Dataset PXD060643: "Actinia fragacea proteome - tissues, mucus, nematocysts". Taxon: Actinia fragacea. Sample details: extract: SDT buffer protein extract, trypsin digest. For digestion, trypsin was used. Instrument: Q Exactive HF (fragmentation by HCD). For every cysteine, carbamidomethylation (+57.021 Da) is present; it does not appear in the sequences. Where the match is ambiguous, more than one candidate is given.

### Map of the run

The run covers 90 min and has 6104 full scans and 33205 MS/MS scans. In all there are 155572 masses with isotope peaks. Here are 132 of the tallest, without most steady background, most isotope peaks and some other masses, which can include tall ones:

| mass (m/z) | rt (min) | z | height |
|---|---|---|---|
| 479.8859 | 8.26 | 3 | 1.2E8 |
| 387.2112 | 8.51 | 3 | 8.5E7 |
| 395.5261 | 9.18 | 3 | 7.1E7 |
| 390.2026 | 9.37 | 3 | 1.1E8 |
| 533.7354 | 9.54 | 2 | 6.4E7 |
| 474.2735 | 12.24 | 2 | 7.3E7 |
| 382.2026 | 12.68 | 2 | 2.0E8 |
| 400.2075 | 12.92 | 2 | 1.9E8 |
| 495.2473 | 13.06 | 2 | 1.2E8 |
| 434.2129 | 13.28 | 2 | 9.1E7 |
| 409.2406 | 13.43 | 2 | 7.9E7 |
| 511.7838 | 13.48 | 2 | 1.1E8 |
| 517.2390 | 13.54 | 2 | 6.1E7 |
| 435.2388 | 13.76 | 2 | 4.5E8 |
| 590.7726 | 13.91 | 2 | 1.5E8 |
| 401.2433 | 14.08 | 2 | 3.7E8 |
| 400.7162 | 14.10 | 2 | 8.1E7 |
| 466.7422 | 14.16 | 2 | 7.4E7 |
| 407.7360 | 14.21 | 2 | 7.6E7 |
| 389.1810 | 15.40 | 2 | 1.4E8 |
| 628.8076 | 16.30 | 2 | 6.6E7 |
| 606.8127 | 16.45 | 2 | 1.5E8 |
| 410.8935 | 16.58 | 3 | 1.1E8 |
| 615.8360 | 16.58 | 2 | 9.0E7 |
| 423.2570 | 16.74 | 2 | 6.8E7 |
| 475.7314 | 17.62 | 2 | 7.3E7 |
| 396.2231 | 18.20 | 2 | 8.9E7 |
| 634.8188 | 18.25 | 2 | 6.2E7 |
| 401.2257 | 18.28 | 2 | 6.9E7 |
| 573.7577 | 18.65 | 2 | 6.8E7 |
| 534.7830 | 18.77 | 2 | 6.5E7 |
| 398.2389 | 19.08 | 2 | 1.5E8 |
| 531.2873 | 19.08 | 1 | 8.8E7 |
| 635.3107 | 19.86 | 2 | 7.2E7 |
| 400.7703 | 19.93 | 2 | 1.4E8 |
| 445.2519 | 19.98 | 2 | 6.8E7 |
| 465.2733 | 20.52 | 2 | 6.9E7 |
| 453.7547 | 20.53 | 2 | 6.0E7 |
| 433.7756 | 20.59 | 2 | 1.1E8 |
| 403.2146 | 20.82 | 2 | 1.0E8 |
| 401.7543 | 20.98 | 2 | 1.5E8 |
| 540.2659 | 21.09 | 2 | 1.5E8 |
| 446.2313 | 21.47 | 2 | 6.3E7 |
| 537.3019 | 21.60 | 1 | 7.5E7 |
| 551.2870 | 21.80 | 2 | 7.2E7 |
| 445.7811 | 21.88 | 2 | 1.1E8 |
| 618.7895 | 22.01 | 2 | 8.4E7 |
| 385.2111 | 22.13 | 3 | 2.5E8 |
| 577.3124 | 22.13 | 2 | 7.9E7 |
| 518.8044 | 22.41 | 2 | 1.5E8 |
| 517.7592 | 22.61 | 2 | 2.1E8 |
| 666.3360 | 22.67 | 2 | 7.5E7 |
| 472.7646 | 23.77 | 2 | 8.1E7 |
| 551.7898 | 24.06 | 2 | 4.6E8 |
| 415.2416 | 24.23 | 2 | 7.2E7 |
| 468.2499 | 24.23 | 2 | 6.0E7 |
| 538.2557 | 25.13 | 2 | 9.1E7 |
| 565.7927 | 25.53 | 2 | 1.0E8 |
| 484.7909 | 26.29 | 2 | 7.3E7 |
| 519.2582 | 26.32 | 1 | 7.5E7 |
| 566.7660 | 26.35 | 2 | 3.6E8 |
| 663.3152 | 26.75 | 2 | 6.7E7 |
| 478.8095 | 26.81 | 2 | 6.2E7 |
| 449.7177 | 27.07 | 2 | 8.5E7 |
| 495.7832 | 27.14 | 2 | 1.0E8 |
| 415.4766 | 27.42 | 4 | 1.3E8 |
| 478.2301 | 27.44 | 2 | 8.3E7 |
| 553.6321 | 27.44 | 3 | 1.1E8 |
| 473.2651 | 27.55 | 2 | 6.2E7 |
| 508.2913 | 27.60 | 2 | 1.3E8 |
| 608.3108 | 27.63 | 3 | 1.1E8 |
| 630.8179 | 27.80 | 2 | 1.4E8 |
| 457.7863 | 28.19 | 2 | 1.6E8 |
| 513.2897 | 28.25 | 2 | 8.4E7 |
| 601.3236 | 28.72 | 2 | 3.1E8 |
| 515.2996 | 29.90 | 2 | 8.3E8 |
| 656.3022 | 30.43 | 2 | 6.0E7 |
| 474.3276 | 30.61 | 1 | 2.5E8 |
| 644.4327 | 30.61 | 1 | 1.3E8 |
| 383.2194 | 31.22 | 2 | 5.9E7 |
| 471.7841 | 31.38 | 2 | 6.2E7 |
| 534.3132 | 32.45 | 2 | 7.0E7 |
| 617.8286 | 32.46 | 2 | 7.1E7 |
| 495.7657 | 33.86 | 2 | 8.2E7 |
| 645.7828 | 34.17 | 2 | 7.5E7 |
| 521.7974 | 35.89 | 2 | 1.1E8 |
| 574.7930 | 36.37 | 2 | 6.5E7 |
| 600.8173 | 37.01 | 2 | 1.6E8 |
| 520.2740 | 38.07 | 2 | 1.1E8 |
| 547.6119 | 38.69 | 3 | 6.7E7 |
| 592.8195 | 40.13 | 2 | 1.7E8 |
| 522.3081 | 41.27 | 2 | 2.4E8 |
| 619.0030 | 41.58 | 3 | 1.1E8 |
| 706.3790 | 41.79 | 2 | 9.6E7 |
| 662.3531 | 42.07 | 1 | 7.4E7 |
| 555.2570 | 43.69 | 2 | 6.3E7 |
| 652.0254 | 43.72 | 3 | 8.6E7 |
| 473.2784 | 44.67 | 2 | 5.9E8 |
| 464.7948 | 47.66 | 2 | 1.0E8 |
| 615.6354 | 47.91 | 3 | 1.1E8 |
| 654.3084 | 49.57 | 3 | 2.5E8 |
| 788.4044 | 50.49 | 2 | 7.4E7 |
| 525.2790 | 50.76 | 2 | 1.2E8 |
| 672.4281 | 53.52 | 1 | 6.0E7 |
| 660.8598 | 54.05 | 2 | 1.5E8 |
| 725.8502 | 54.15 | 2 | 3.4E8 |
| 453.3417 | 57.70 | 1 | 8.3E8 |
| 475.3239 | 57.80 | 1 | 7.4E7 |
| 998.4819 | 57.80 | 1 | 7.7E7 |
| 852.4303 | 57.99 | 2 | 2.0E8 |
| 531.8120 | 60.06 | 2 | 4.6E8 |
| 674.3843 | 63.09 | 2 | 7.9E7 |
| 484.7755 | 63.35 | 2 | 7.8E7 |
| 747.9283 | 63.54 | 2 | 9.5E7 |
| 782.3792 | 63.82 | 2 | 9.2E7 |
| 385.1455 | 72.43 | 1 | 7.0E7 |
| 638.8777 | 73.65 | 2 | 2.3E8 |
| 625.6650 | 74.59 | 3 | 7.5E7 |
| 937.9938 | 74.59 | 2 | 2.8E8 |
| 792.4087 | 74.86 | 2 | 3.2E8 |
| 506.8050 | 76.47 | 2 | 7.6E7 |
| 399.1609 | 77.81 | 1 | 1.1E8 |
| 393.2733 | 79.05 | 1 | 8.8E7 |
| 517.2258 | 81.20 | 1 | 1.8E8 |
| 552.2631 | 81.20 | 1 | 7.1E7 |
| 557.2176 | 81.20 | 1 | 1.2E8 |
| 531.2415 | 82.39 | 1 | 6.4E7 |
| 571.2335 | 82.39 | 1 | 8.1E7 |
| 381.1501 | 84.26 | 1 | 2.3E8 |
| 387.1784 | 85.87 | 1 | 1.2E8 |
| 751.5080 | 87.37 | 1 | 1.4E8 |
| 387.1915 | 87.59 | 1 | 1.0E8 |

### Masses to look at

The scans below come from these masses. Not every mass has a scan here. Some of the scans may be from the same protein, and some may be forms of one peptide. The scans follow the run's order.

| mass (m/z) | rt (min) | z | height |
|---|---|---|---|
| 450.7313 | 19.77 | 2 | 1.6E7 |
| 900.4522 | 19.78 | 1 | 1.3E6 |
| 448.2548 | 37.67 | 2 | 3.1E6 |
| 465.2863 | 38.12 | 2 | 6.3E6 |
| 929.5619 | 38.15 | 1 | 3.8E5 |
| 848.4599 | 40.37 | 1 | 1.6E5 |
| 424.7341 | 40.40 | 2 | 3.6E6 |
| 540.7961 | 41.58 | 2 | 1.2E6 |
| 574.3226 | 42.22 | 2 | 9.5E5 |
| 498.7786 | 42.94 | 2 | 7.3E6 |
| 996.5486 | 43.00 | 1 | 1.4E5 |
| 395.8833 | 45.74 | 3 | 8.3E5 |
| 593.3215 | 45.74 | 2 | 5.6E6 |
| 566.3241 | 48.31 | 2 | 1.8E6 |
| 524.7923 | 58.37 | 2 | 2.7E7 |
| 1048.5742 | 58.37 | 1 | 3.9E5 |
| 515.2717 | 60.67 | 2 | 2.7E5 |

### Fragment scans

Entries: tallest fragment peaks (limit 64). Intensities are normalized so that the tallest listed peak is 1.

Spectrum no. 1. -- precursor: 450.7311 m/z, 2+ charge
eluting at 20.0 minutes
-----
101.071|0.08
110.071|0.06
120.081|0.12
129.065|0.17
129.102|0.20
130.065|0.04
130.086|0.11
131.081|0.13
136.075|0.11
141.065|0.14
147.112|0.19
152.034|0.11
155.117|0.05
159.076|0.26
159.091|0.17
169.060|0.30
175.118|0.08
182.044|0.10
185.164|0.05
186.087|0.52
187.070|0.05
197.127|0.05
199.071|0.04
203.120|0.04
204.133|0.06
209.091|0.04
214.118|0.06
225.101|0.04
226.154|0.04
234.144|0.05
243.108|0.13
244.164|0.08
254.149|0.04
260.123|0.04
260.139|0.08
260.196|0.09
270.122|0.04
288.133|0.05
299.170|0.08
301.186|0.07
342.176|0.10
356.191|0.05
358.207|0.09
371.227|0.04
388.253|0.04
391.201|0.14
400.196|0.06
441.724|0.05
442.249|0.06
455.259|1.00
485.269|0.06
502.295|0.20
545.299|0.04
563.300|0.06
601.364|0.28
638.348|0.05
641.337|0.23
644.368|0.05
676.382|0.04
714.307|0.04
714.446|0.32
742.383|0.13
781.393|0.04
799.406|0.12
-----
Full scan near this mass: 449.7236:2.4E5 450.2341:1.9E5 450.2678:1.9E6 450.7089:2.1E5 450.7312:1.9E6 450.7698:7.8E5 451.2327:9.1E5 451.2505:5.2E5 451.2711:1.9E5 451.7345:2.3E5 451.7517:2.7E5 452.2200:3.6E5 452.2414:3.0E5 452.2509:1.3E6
Peaks accounted for:
129.102  y1-18
130.086  y1-17
131.081  a2
141.065  b2-18
147.112  y1
159.076  b2
159.091  immonium W
226.154  y2-18
244.164  y2
260.123  b3
260.139  int TW-28
270.122  int TW-18
288.133  int TW
301.186  y3
358.207  y4
391.201  y8-18(2+)
441.724  p-18(2+)
455.259  y5
641.337  y6
742.383  y7
781.393  y8-18
799.406  y8
Ranking:
- TGTWPGGPK - confident, 99%
From: Guanylate cyclase (LOC116296150, A0A6P8HXB2, Actinia tenebrosa)

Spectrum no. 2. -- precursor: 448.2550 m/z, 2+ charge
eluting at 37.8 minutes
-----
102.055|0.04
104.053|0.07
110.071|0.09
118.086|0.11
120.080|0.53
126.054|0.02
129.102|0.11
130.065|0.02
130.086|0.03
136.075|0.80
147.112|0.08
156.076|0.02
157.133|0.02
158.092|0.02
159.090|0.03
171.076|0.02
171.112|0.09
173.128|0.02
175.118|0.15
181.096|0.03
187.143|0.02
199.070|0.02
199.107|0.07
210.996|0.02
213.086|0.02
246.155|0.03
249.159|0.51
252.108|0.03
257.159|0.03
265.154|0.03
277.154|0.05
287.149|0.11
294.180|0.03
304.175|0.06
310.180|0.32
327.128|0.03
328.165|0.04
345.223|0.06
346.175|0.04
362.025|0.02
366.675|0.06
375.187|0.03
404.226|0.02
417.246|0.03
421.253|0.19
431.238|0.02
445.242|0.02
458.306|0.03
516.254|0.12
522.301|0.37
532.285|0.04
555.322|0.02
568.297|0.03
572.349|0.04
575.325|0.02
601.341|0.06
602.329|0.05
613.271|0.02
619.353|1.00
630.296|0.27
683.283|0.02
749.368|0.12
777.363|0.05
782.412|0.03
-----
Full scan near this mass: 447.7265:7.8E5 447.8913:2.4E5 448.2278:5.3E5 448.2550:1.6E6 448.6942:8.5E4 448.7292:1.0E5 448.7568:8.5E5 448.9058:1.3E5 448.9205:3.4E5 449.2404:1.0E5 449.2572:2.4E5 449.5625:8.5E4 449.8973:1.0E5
Peaks accounted for:
120.080  immonium F
136.075  immonium Y
158.092  y1-17
171.112  int PT-28
175.118  y1
181.096  int PT-18
199.107  int PT
249.159  a2
257.159  y2-17
277.154  b2
310.180  y5(2+)
328.165  int PTF-18
346.175  int PTF
404.226  y3-17
421.253  y3
445.242  int PTFV
522.301  y4
601.341  y5-18
602.329  y5-17
619.353  y5
782.412  y6
Ranking:
- LYPTFVR - confident, 99%
From: Guanylate cyclase (LOC116296150, A0A6P8HXB2, Actinia tenebrosa)

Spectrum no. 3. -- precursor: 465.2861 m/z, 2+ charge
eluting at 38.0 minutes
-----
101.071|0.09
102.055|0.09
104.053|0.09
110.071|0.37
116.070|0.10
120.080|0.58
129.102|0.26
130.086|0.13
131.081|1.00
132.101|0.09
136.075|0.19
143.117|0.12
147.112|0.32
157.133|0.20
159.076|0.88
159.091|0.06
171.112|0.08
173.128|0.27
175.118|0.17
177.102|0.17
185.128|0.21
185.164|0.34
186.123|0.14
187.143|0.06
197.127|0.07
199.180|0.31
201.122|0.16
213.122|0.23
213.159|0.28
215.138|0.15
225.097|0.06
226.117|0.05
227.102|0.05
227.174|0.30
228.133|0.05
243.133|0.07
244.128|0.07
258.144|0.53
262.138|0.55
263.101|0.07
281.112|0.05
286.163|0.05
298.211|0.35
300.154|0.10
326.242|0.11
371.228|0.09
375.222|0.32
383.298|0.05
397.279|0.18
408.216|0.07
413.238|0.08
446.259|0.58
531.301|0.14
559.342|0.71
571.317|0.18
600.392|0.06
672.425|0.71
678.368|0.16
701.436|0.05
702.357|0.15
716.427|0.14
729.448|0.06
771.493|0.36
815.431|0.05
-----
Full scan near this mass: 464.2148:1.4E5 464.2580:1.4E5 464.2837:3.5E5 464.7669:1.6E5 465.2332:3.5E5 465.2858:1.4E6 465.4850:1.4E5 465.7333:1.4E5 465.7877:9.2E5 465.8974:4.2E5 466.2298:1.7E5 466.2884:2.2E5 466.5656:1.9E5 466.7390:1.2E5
Peaks accounted for:
129.102  y1-18
130.086  y1-17
131.081  a2
143.117  int AV-28
147.112  y1
157.133  int IA-28
159.076  b2
171.112  int AV
185.128  int IA
185.164  int VL-28
199.180  int LI-28
213.159  int VL
227.174  int LI
244.128  y2-18
258.144  b3
262.138  y2
298.211  int LIA
300.154  int AID
326.242  int VLI
371.228  b4
375.222  y3
397.279  int AVLI
413.238  int IAID
446.259  y4
559.342  y5
672.425  y6
771.493  y7
Ranking:
- SAVLIAIDK - confident, 99%
From: Guanylate cyclase (LOC116296150, A0A6P8HXB2, Actinia tenebrosa)

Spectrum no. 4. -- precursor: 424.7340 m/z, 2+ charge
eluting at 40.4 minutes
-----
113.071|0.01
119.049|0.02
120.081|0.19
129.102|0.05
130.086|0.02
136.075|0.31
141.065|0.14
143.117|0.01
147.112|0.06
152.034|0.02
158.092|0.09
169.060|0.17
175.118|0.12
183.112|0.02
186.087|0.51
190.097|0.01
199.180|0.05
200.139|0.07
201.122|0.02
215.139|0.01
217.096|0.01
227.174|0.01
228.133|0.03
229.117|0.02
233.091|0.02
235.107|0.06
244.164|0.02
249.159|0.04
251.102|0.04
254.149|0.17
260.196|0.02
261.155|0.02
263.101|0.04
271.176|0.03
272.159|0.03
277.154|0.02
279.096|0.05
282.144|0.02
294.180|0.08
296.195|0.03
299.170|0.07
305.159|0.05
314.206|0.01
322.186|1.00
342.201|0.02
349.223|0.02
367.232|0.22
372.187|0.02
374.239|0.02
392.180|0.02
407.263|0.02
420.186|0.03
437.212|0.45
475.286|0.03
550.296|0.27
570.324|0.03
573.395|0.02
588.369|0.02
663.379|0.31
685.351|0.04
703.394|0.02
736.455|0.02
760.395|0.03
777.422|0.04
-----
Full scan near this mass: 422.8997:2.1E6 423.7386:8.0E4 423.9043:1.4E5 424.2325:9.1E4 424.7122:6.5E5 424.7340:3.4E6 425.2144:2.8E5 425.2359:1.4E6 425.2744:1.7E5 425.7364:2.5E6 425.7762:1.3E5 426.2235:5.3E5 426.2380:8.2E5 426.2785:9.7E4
Peaks accounted for:
120.081  immonium F
158.092  a2
169.060  b2-17
175.118  y1
186.087  b2
199.180  int LI-28
200.139  int NL-28
201.122  int ID-28
227.174  int LI
228.133  int NL
229.117  int ID
235.107  int DF-28
263.101  int DF
271.176  a3
282.144  b3-17
299.170  b3
305.159  y2-17
322.186  y2
342.201  int LID
420.186  y3-17
437.212  y3
550.296  y4
663.379  y5
760.395  y6-17
777.422  y6
Ranking:
- ANLIDFR - confident, 99%
From: Guanylate cyclase (LOC116296150, A0A6P8HXB2, Actinia tenebrosa)

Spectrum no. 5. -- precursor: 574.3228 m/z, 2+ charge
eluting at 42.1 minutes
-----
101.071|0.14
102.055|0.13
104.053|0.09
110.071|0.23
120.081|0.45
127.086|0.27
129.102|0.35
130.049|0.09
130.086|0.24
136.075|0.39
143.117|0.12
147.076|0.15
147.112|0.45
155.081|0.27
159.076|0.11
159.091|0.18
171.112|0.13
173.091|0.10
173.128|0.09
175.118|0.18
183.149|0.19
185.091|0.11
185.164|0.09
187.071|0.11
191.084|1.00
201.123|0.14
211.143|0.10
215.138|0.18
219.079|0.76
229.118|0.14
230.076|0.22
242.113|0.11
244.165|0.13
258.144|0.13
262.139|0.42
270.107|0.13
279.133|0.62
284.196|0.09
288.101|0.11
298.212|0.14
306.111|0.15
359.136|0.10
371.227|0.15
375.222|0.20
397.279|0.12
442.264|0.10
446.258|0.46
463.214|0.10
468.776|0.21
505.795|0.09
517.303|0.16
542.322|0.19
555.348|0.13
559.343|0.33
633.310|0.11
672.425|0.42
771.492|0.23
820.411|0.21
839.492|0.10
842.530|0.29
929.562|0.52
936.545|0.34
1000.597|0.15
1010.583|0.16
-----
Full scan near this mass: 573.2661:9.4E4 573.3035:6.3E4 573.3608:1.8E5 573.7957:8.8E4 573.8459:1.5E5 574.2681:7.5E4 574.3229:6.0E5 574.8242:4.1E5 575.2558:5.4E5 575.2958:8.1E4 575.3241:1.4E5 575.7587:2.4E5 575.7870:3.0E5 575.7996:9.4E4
Compared with scan 3, the neutral mass is about 218.07 Da heavier. Shared peaks include scan 3's y1, y2, y3, y4, y5, y6 and y7.
Peaks accounted for:
104.053  immonium M
129.102  y1-18
130.086  y1-17
143.117  int AV-28
147.112  y1
155.081  b2-64
159.076  int AS
171.112  int AV
191.084  a2
201.123  int ID-28
219.079  b2
229.118  int ID
242.113  b3-64
258.144  int SAV
262.139  y2
284.196  int AVL
288.101  b3-18
298.212  int LIA
306.111  b3
359.136  b4-18
371.227  int SAVL
375.222  y3
397.279  int AVLI
446.258  y4
542.322  p-64(2+)
559.343  y5
672.425  y6
771.492  y7
842.530  y8
929.562  y9
1000.597  y10
Ranking:
- M[Oxidation]ASAVLIAIDK - confident, 99%
From: Guanylate cyclase (LOC116296150, A0A6P8HXB2, Actinia tenebrosa)

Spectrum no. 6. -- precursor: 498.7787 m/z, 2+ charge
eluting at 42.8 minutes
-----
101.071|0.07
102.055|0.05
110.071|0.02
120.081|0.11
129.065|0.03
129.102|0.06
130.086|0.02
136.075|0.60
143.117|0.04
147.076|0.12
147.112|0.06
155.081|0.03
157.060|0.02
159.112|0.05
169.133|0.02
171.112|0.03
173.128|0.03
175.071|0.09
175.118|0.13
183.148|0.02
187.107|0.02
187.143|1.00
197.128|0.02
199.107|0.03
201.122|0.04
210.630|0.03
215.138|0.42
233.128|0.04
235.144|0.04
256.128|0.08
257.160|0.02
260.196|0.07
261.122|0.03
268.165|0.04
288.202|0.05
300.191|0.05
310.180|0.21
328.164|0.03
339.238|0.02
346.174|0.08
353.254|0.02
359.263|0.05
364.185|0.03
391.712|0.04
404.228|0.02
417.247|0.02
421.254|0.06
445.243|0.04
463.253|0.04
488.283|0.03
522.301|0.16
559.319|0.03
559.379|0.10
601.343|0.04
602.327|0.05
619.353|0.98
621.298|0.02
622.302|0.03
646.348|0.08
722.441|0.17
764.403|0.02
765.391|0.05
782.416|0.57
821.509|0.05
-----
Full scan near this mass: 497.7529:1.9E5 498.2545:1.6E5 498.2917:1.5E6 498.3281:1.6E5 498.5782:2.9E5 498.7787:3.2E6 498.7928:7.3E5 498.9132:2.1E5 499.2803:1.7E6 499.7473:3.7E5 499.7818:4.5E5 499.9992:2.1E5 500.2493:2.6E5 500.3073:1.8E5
Compared with scan 2, this peptide measures about 101.05 Da heavier. The peaks in common include that scan's y1, y3, y4, y5, y5(2+) and y6.
Peaks accounted for:
120.081  immonium F
136.075  immonium Y
171.112  int PT-28
175.118  y1
187.143  a2
197.128  b2-18
199.107  int PT
215.138  b2
233.128  int YP-28
257.160  y2-17
261.122  int YP
310.180  y5(2+)
328.164  int PTF-18
346.174  int PTF
391.712  y6(2+)
404.228  y3-17
421.254  y3
445.243  int PTFV
522.301  y4
601.343  y5-18
602.327  y5-17
619.353  y5
764.403  y6-18
765.391  y6-17
782.416  y6
Ranking:
- TLYPTFVR - fairly confident, 90%
From: Guanylate cyclase (LOC116296150, A0A6P8HXB2, Actinia tenebrosa)

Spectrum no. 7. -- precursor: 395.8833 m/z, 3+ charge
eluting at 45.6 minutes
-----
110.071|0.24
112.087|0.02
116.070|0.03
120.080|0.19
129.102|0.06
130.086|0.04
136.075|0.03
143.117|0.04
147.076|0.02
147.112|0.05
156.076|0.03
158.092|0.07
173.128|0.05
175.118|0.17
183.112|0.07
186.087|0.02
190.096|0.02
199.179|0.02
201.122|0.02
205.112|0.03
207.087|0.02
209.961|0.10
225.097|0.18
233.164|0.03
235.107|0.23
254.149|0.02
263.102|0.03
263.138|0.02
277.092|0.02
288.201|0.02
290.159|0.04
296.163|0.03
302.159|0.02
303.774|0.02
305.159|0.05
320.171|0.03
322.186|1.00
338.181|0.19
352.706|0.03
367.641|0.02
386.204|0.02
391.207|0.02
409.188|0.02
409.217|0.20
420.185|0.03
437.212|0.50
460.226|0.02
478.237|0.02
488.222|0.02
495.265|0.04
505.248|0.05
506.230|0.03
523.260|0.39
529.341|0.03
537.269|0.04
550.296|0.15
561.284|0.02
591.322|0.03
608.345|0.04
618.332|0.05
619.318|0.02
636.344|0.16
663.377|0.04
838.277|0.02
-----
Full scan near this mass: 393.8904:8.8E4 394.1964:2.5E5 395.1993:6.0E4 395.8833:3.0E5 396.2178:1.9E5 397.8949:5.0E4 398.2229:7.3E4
Against scan 4, the neutral mass is about 337.17 Da heavier. The peaks in common include that scan's y1, y2, y3, y4 and y5. Shifted by that mass: that scan's b2 to 523.260 (b5 here), b3 to 636.344 (b6 here).
Peaks accounted for:
110.071  immonium H
112.087  immonium R-17
120.080  immonium F
158.092  y1-17
173.128  int SI-28
175.118  y1
183.112  int SI-18
186.087  int AN
201.122  int SI
205.112  b4(2+)
207.087  b2-18
225.097  b2
235.107  int DF-28
263.102  int DF
305.159  y2-17
320.171  b3-18
322.186  y2
338.181  b3
386.204  int SIAN
391.207  b4-18
409.217  b4
420.185  y3-17
437.212  y3
495.265  a5
505.248  b5-18
506.230  b5-17
523.260  b5
550.296  y4
608.345  a6
618.332  b6-18
619.318  b6-17
636.344  b6
663.377  y5
Ranking:
- HSIANLIDFR - confident, 99%
From: Guanylate cyclase (LOC116296150, A0A6P8HXB2, Actinia tenebrosa)

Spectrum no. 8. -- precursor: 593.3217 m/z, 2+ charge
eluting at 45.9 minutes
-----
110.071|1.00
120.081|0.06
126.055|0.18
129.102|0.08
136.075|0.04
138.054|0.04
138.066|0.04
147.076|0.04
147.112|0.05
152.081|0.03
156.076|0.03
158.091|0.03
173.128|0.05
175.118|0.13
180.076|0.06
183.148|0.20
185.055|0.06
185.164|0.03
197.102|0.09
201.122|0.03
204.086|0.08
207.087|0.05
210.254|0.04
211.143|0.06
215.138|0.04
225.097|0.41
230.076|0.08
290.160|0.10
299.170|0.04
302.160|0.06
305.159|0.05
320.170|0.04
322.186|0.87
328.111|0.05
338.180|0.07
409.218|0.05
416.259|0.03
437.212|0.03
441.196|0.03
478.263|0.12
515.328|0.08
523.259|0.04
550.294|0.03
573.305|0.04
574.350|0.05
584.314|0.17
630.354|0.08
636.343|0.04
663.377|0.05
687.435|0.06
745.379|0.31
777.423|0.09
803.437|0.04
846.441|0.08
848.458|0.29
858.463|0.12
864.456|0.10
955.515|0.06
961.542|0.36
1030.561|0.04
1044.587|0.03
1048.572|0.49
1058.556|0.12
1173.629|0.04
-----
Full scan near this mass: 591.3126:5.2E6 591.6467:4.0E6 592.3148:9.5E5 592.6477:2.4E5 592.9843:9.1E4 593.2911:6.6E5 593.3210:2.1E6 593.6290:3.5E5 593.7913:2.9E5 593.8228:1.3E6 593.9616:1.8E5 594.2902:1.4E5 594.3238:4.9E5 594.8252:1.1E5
The same neutral mass as scan 7, in a different charge state and at about the same time. Shared peaks include scan 7's b4, b5, b6, y1, y2, y3, y4 and y5.
Peaks accounted for:
110.071  immonium H
120.081  immonium F
158.091  y1-17
173.128  int SI-28
175.118  y1
197.102  a2
201.122  int SI
207.087  b2-18
225.097  b2
299.170  int IAN
305.159  y2-17
320.170  b3-18
322.186  y2
338.180  b3
409.218  b4
437.212  y3
523.259  b5
550.294  y4
584.314  p-18(2+)
636.343  b6
663.377  y5
777.423  y6
846.441  b8-18
848.458  y7
864.456  b8
961.542  y8
1030.561  y9-18
1048.572  y9
Ranking:
- HSIANLIDFR - confident, 99%
From: Guanylate cyclase (LOC116296150, A0A6P8HXB2, Actinia tenebrosa)

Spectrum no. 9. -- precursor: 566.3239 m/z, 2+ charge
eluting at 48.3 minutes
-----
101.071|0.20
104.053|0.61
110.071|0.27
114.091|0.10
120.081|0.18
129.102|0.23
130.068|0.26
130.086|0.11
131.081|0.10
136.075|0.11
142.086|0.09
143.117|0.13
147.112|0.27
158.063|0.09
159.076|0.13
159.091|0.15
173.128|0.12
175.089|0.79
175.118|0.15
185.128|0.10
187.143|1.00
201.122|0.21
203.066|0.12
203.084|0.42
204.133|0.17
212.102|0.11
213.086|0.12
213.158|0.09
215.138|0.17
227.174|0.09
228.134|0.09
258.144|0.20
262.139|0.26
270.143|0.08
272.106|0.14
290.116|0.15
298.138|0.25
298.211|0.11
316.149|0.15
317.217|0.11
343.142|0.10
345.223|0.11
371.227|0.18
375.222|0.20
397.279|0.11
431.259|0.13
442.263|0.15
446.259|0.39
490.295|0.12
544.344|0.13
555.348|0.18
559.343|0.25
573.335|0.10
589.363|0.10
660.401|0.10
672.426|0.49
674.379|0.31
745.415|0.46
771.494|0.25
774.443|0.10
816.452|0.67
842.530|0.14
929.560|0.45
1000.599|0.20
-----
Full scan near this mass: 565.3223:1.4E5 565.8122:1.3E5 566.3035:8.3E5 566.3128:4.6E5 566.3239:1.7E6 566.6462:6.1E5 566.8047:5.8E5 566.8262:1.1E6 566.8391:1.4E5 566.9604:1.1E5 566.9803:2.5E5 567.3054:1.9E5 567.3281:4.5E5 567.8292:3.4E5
Relative to scan 5, the neutral mass is about 16.00 Da lighter. The peaks in common include that scan's y3, y4, y5, y6, y7, y8, y9 and y10. Moved by the same mass: that scan's b2 to 203.084, b3 to 290.116.
Peaks accounted for:
104.053  immonium M
129.102  y1-18
130.086  y1-17
147.112  y1
175.089  a2
203.084  b2
258.144  int SAV
262.139  y2
272.106  b3-18
290.116  b3
298.211  int LIA
343.142  b4-18
371.227  int SAVL
375.222  y3
397.279  int AVLI
446.259  y4
559.343  y5
672.426  y6
771.494  y7
842.530  y8
929.560  y9
1000.599  y10
Ranking:
- MASAVLIAIDK - confident, 99%
From: Guanylate cyclase (LOC116296150, A0A6P8HXB2, Actinia tenebrosa)

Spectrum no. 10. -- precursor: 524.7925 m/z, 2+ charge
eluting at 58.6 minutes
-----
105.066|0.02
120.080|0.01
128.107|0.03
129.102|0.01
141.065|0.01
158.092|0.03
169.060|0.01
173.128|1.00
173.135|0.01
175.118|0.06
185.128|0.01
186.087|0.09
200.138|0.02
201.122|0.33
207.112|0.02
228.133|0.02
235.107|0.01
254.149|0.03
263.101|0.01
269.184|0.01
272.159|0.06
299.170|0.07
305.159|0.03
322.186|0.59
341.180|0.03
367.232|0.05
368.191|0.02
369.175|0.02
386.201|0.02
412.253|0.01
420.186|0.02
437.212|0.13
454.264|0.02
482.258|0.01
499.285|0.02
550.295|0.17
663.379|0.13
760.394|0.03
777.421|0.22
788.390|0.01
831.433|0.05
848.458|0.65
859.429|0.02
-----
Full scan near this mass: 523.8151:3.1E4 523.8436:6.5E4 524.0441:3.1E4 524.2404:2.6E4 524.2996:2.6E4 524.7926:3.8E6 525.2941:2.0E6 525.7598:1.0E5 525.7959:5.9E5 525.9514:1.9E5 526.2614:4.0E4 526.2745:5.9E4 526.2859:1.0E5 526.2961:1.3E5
Against scan 7, the neutral mass is about 137.06 Da lighter. Shared peaks include that scan's y1, y2, y3, y4 and y5. Shifted by that mass: that scan's b3 to 201.122 (b2 here), b4 to 272.159 (b3 here), b5 to 386.201 (b4 here), b6 to 499.285 (b5 here).
Peaks accounted for:
120.080  immonium F
158.092  y1-17
173.128  a2
175.118  y1
185.128  int IA
186.087  int AN
200.138  int NL-28
201.122  b2
228.133  int NL
235.107  int DF-28
254.149  b3-18
263.101  int DF
272.159  b3
299.170  int IAN
305.159  y2-17
322.186  y2
368.191  b4-18
369.175  b4-17
386.201  b4
412.253  int IANL
420.186  y3-17
437.212  y3
482.258  b5-17
499.285  b5
550.295  y4
663.379  y5
760.394  y6-17
777.421  y6
831.433  y7-17
848.458  y7
Ranking:
- SIANLIDFR - confident, 99%
From: Guanylate cyclase (LOC116296150, A0A6P8HXB2, Actinia tenebrosa)

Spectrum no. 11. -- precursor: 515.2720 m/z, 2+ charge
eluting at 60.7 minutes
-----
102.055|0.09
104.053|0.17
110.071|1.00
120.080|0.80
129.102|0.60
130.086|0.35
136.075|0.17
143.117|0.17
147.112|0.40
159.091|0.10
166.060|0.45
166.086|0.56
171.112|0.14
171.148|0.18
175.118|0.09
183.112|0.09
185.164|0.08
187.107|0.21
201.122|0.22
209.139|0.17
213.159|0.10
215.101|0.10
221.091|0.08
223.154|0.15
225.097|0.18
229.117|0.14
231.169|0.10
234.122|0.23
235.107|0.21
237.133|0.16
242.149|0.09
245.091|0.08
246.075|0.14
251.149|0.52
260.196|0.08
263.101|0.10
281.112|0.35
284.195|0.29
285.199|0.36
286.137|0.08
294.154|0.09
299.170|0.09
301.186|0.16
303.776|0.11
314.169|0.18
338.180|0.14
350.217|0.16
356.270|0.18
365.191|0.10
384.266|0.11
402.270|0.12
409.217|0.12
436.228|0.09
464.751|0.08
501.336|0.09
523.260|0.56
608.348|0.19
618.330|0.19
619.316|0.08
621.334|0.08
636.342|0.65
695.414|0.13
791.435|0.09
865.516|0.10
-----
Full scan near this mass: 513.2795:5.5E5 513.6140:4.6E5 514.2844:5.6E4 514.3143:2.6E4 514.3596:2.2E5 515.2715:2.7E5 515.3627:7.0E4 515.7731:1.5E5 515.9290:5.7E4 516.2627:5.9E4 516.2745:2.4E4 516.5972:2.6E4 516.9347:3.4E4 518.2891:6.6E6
Against scan 7, this peptide measures about 156.10 Da lighter. Shared peaks include scan 7's b2, b3, b4, b5 and b6. Shifted by that mass: that scan's y2 to 166.086 (y1 here), y3 to 281.112 (y2 here).
Peaks accounted for:
110.071  immonium H
120.080  immonium F
166.086  y1
225.097  b2
263.101  y2-18
281.112  y2
299.170  int IAN
338.180  b3
409.217  b4
523.260  b5
608.348  a6
618.330  b6-18
619.316  b6-17
636.342  b6
Ranking:
- HSIANLIDF - confident, 99%
From: Guanylate cyclase (LOC116296150, A0A6P8HXB2, Actinia tenebrosa)

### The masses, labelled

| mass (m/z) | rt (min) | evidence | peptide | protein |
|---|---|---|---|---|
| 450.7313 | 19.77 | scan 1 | TGTWPGGPK | Guanylate cyclase (A0A6P8HXB2) |
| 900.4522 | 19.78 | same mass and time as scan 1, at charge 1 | TGTWPGGPK | Guanylate cyclase (A0A6P8HXB2) |
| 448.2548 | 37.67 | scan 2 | LYPTFVR | Guanylate cyclase (A0A6P8HXB2) |
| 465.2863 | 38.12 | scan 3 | SAVLIAIDK | Guanylate cyclase (A0A6P8HXB2) |
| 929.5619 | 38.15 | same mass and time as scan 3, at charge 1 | SAVLIAIDK | Guanylate cyclase (A0A6P8HXB2) |
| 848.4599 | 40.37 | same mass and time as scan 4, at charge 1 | ANLIDFR | Guanylate cyclase (A0A6P8HXB2) |
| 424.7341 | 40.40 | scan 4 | ANLIDFR | Guanylate cyclase (A0A6P8HXB2) |
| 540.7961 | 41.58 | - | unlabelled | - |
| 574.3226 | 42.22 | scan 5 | M[Oxidation]ASAVLIAIDK | Guanylate cyclase (A0A6P8HXB2) |
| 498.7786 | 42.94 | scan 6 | TLYPTFVR | Guanylate cyclase (A0A6P8HXB2) |
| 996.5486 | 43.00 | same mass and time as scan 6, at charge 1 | TLYPTFVR | Guanylate cyclase (A0A6P8HXB2) |
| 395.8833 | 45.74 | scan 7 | HSIANLIDFR | Guanylate cyclase (A0A6P8HXB2) |
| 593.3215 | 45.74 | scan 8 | HSIANLIDFR | Guanylate cyclase (A0A6P8HXB2) |
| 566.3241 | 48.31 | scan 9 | MASAVLIAIDK | Guanylate cyclase (A0A6P8HXB2) |
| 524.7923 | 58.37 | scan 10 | SIANLIDFR | Guanylate cyclase (A0A6P8HXB2) |
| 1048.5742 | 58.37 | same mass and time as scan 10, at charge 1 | SIANLIDFR | Guanylate cyclase (A0A6P8HXB2) |
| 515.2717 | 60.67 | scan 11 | HSIANLIDF | Guanylate cyclase (A0A6P8HXB2) |

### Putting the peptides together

- Scans 1, 2, 3, 4, 5, 6, 7, 8, 9, 10 and 11: 9 peptides of Guanylate cyclase (LOC116296150, A0A6P8HXB2, Actinia tenebrosa). These scans cover residues 53-72, 98-107 and 153-160 of its 1067 residues.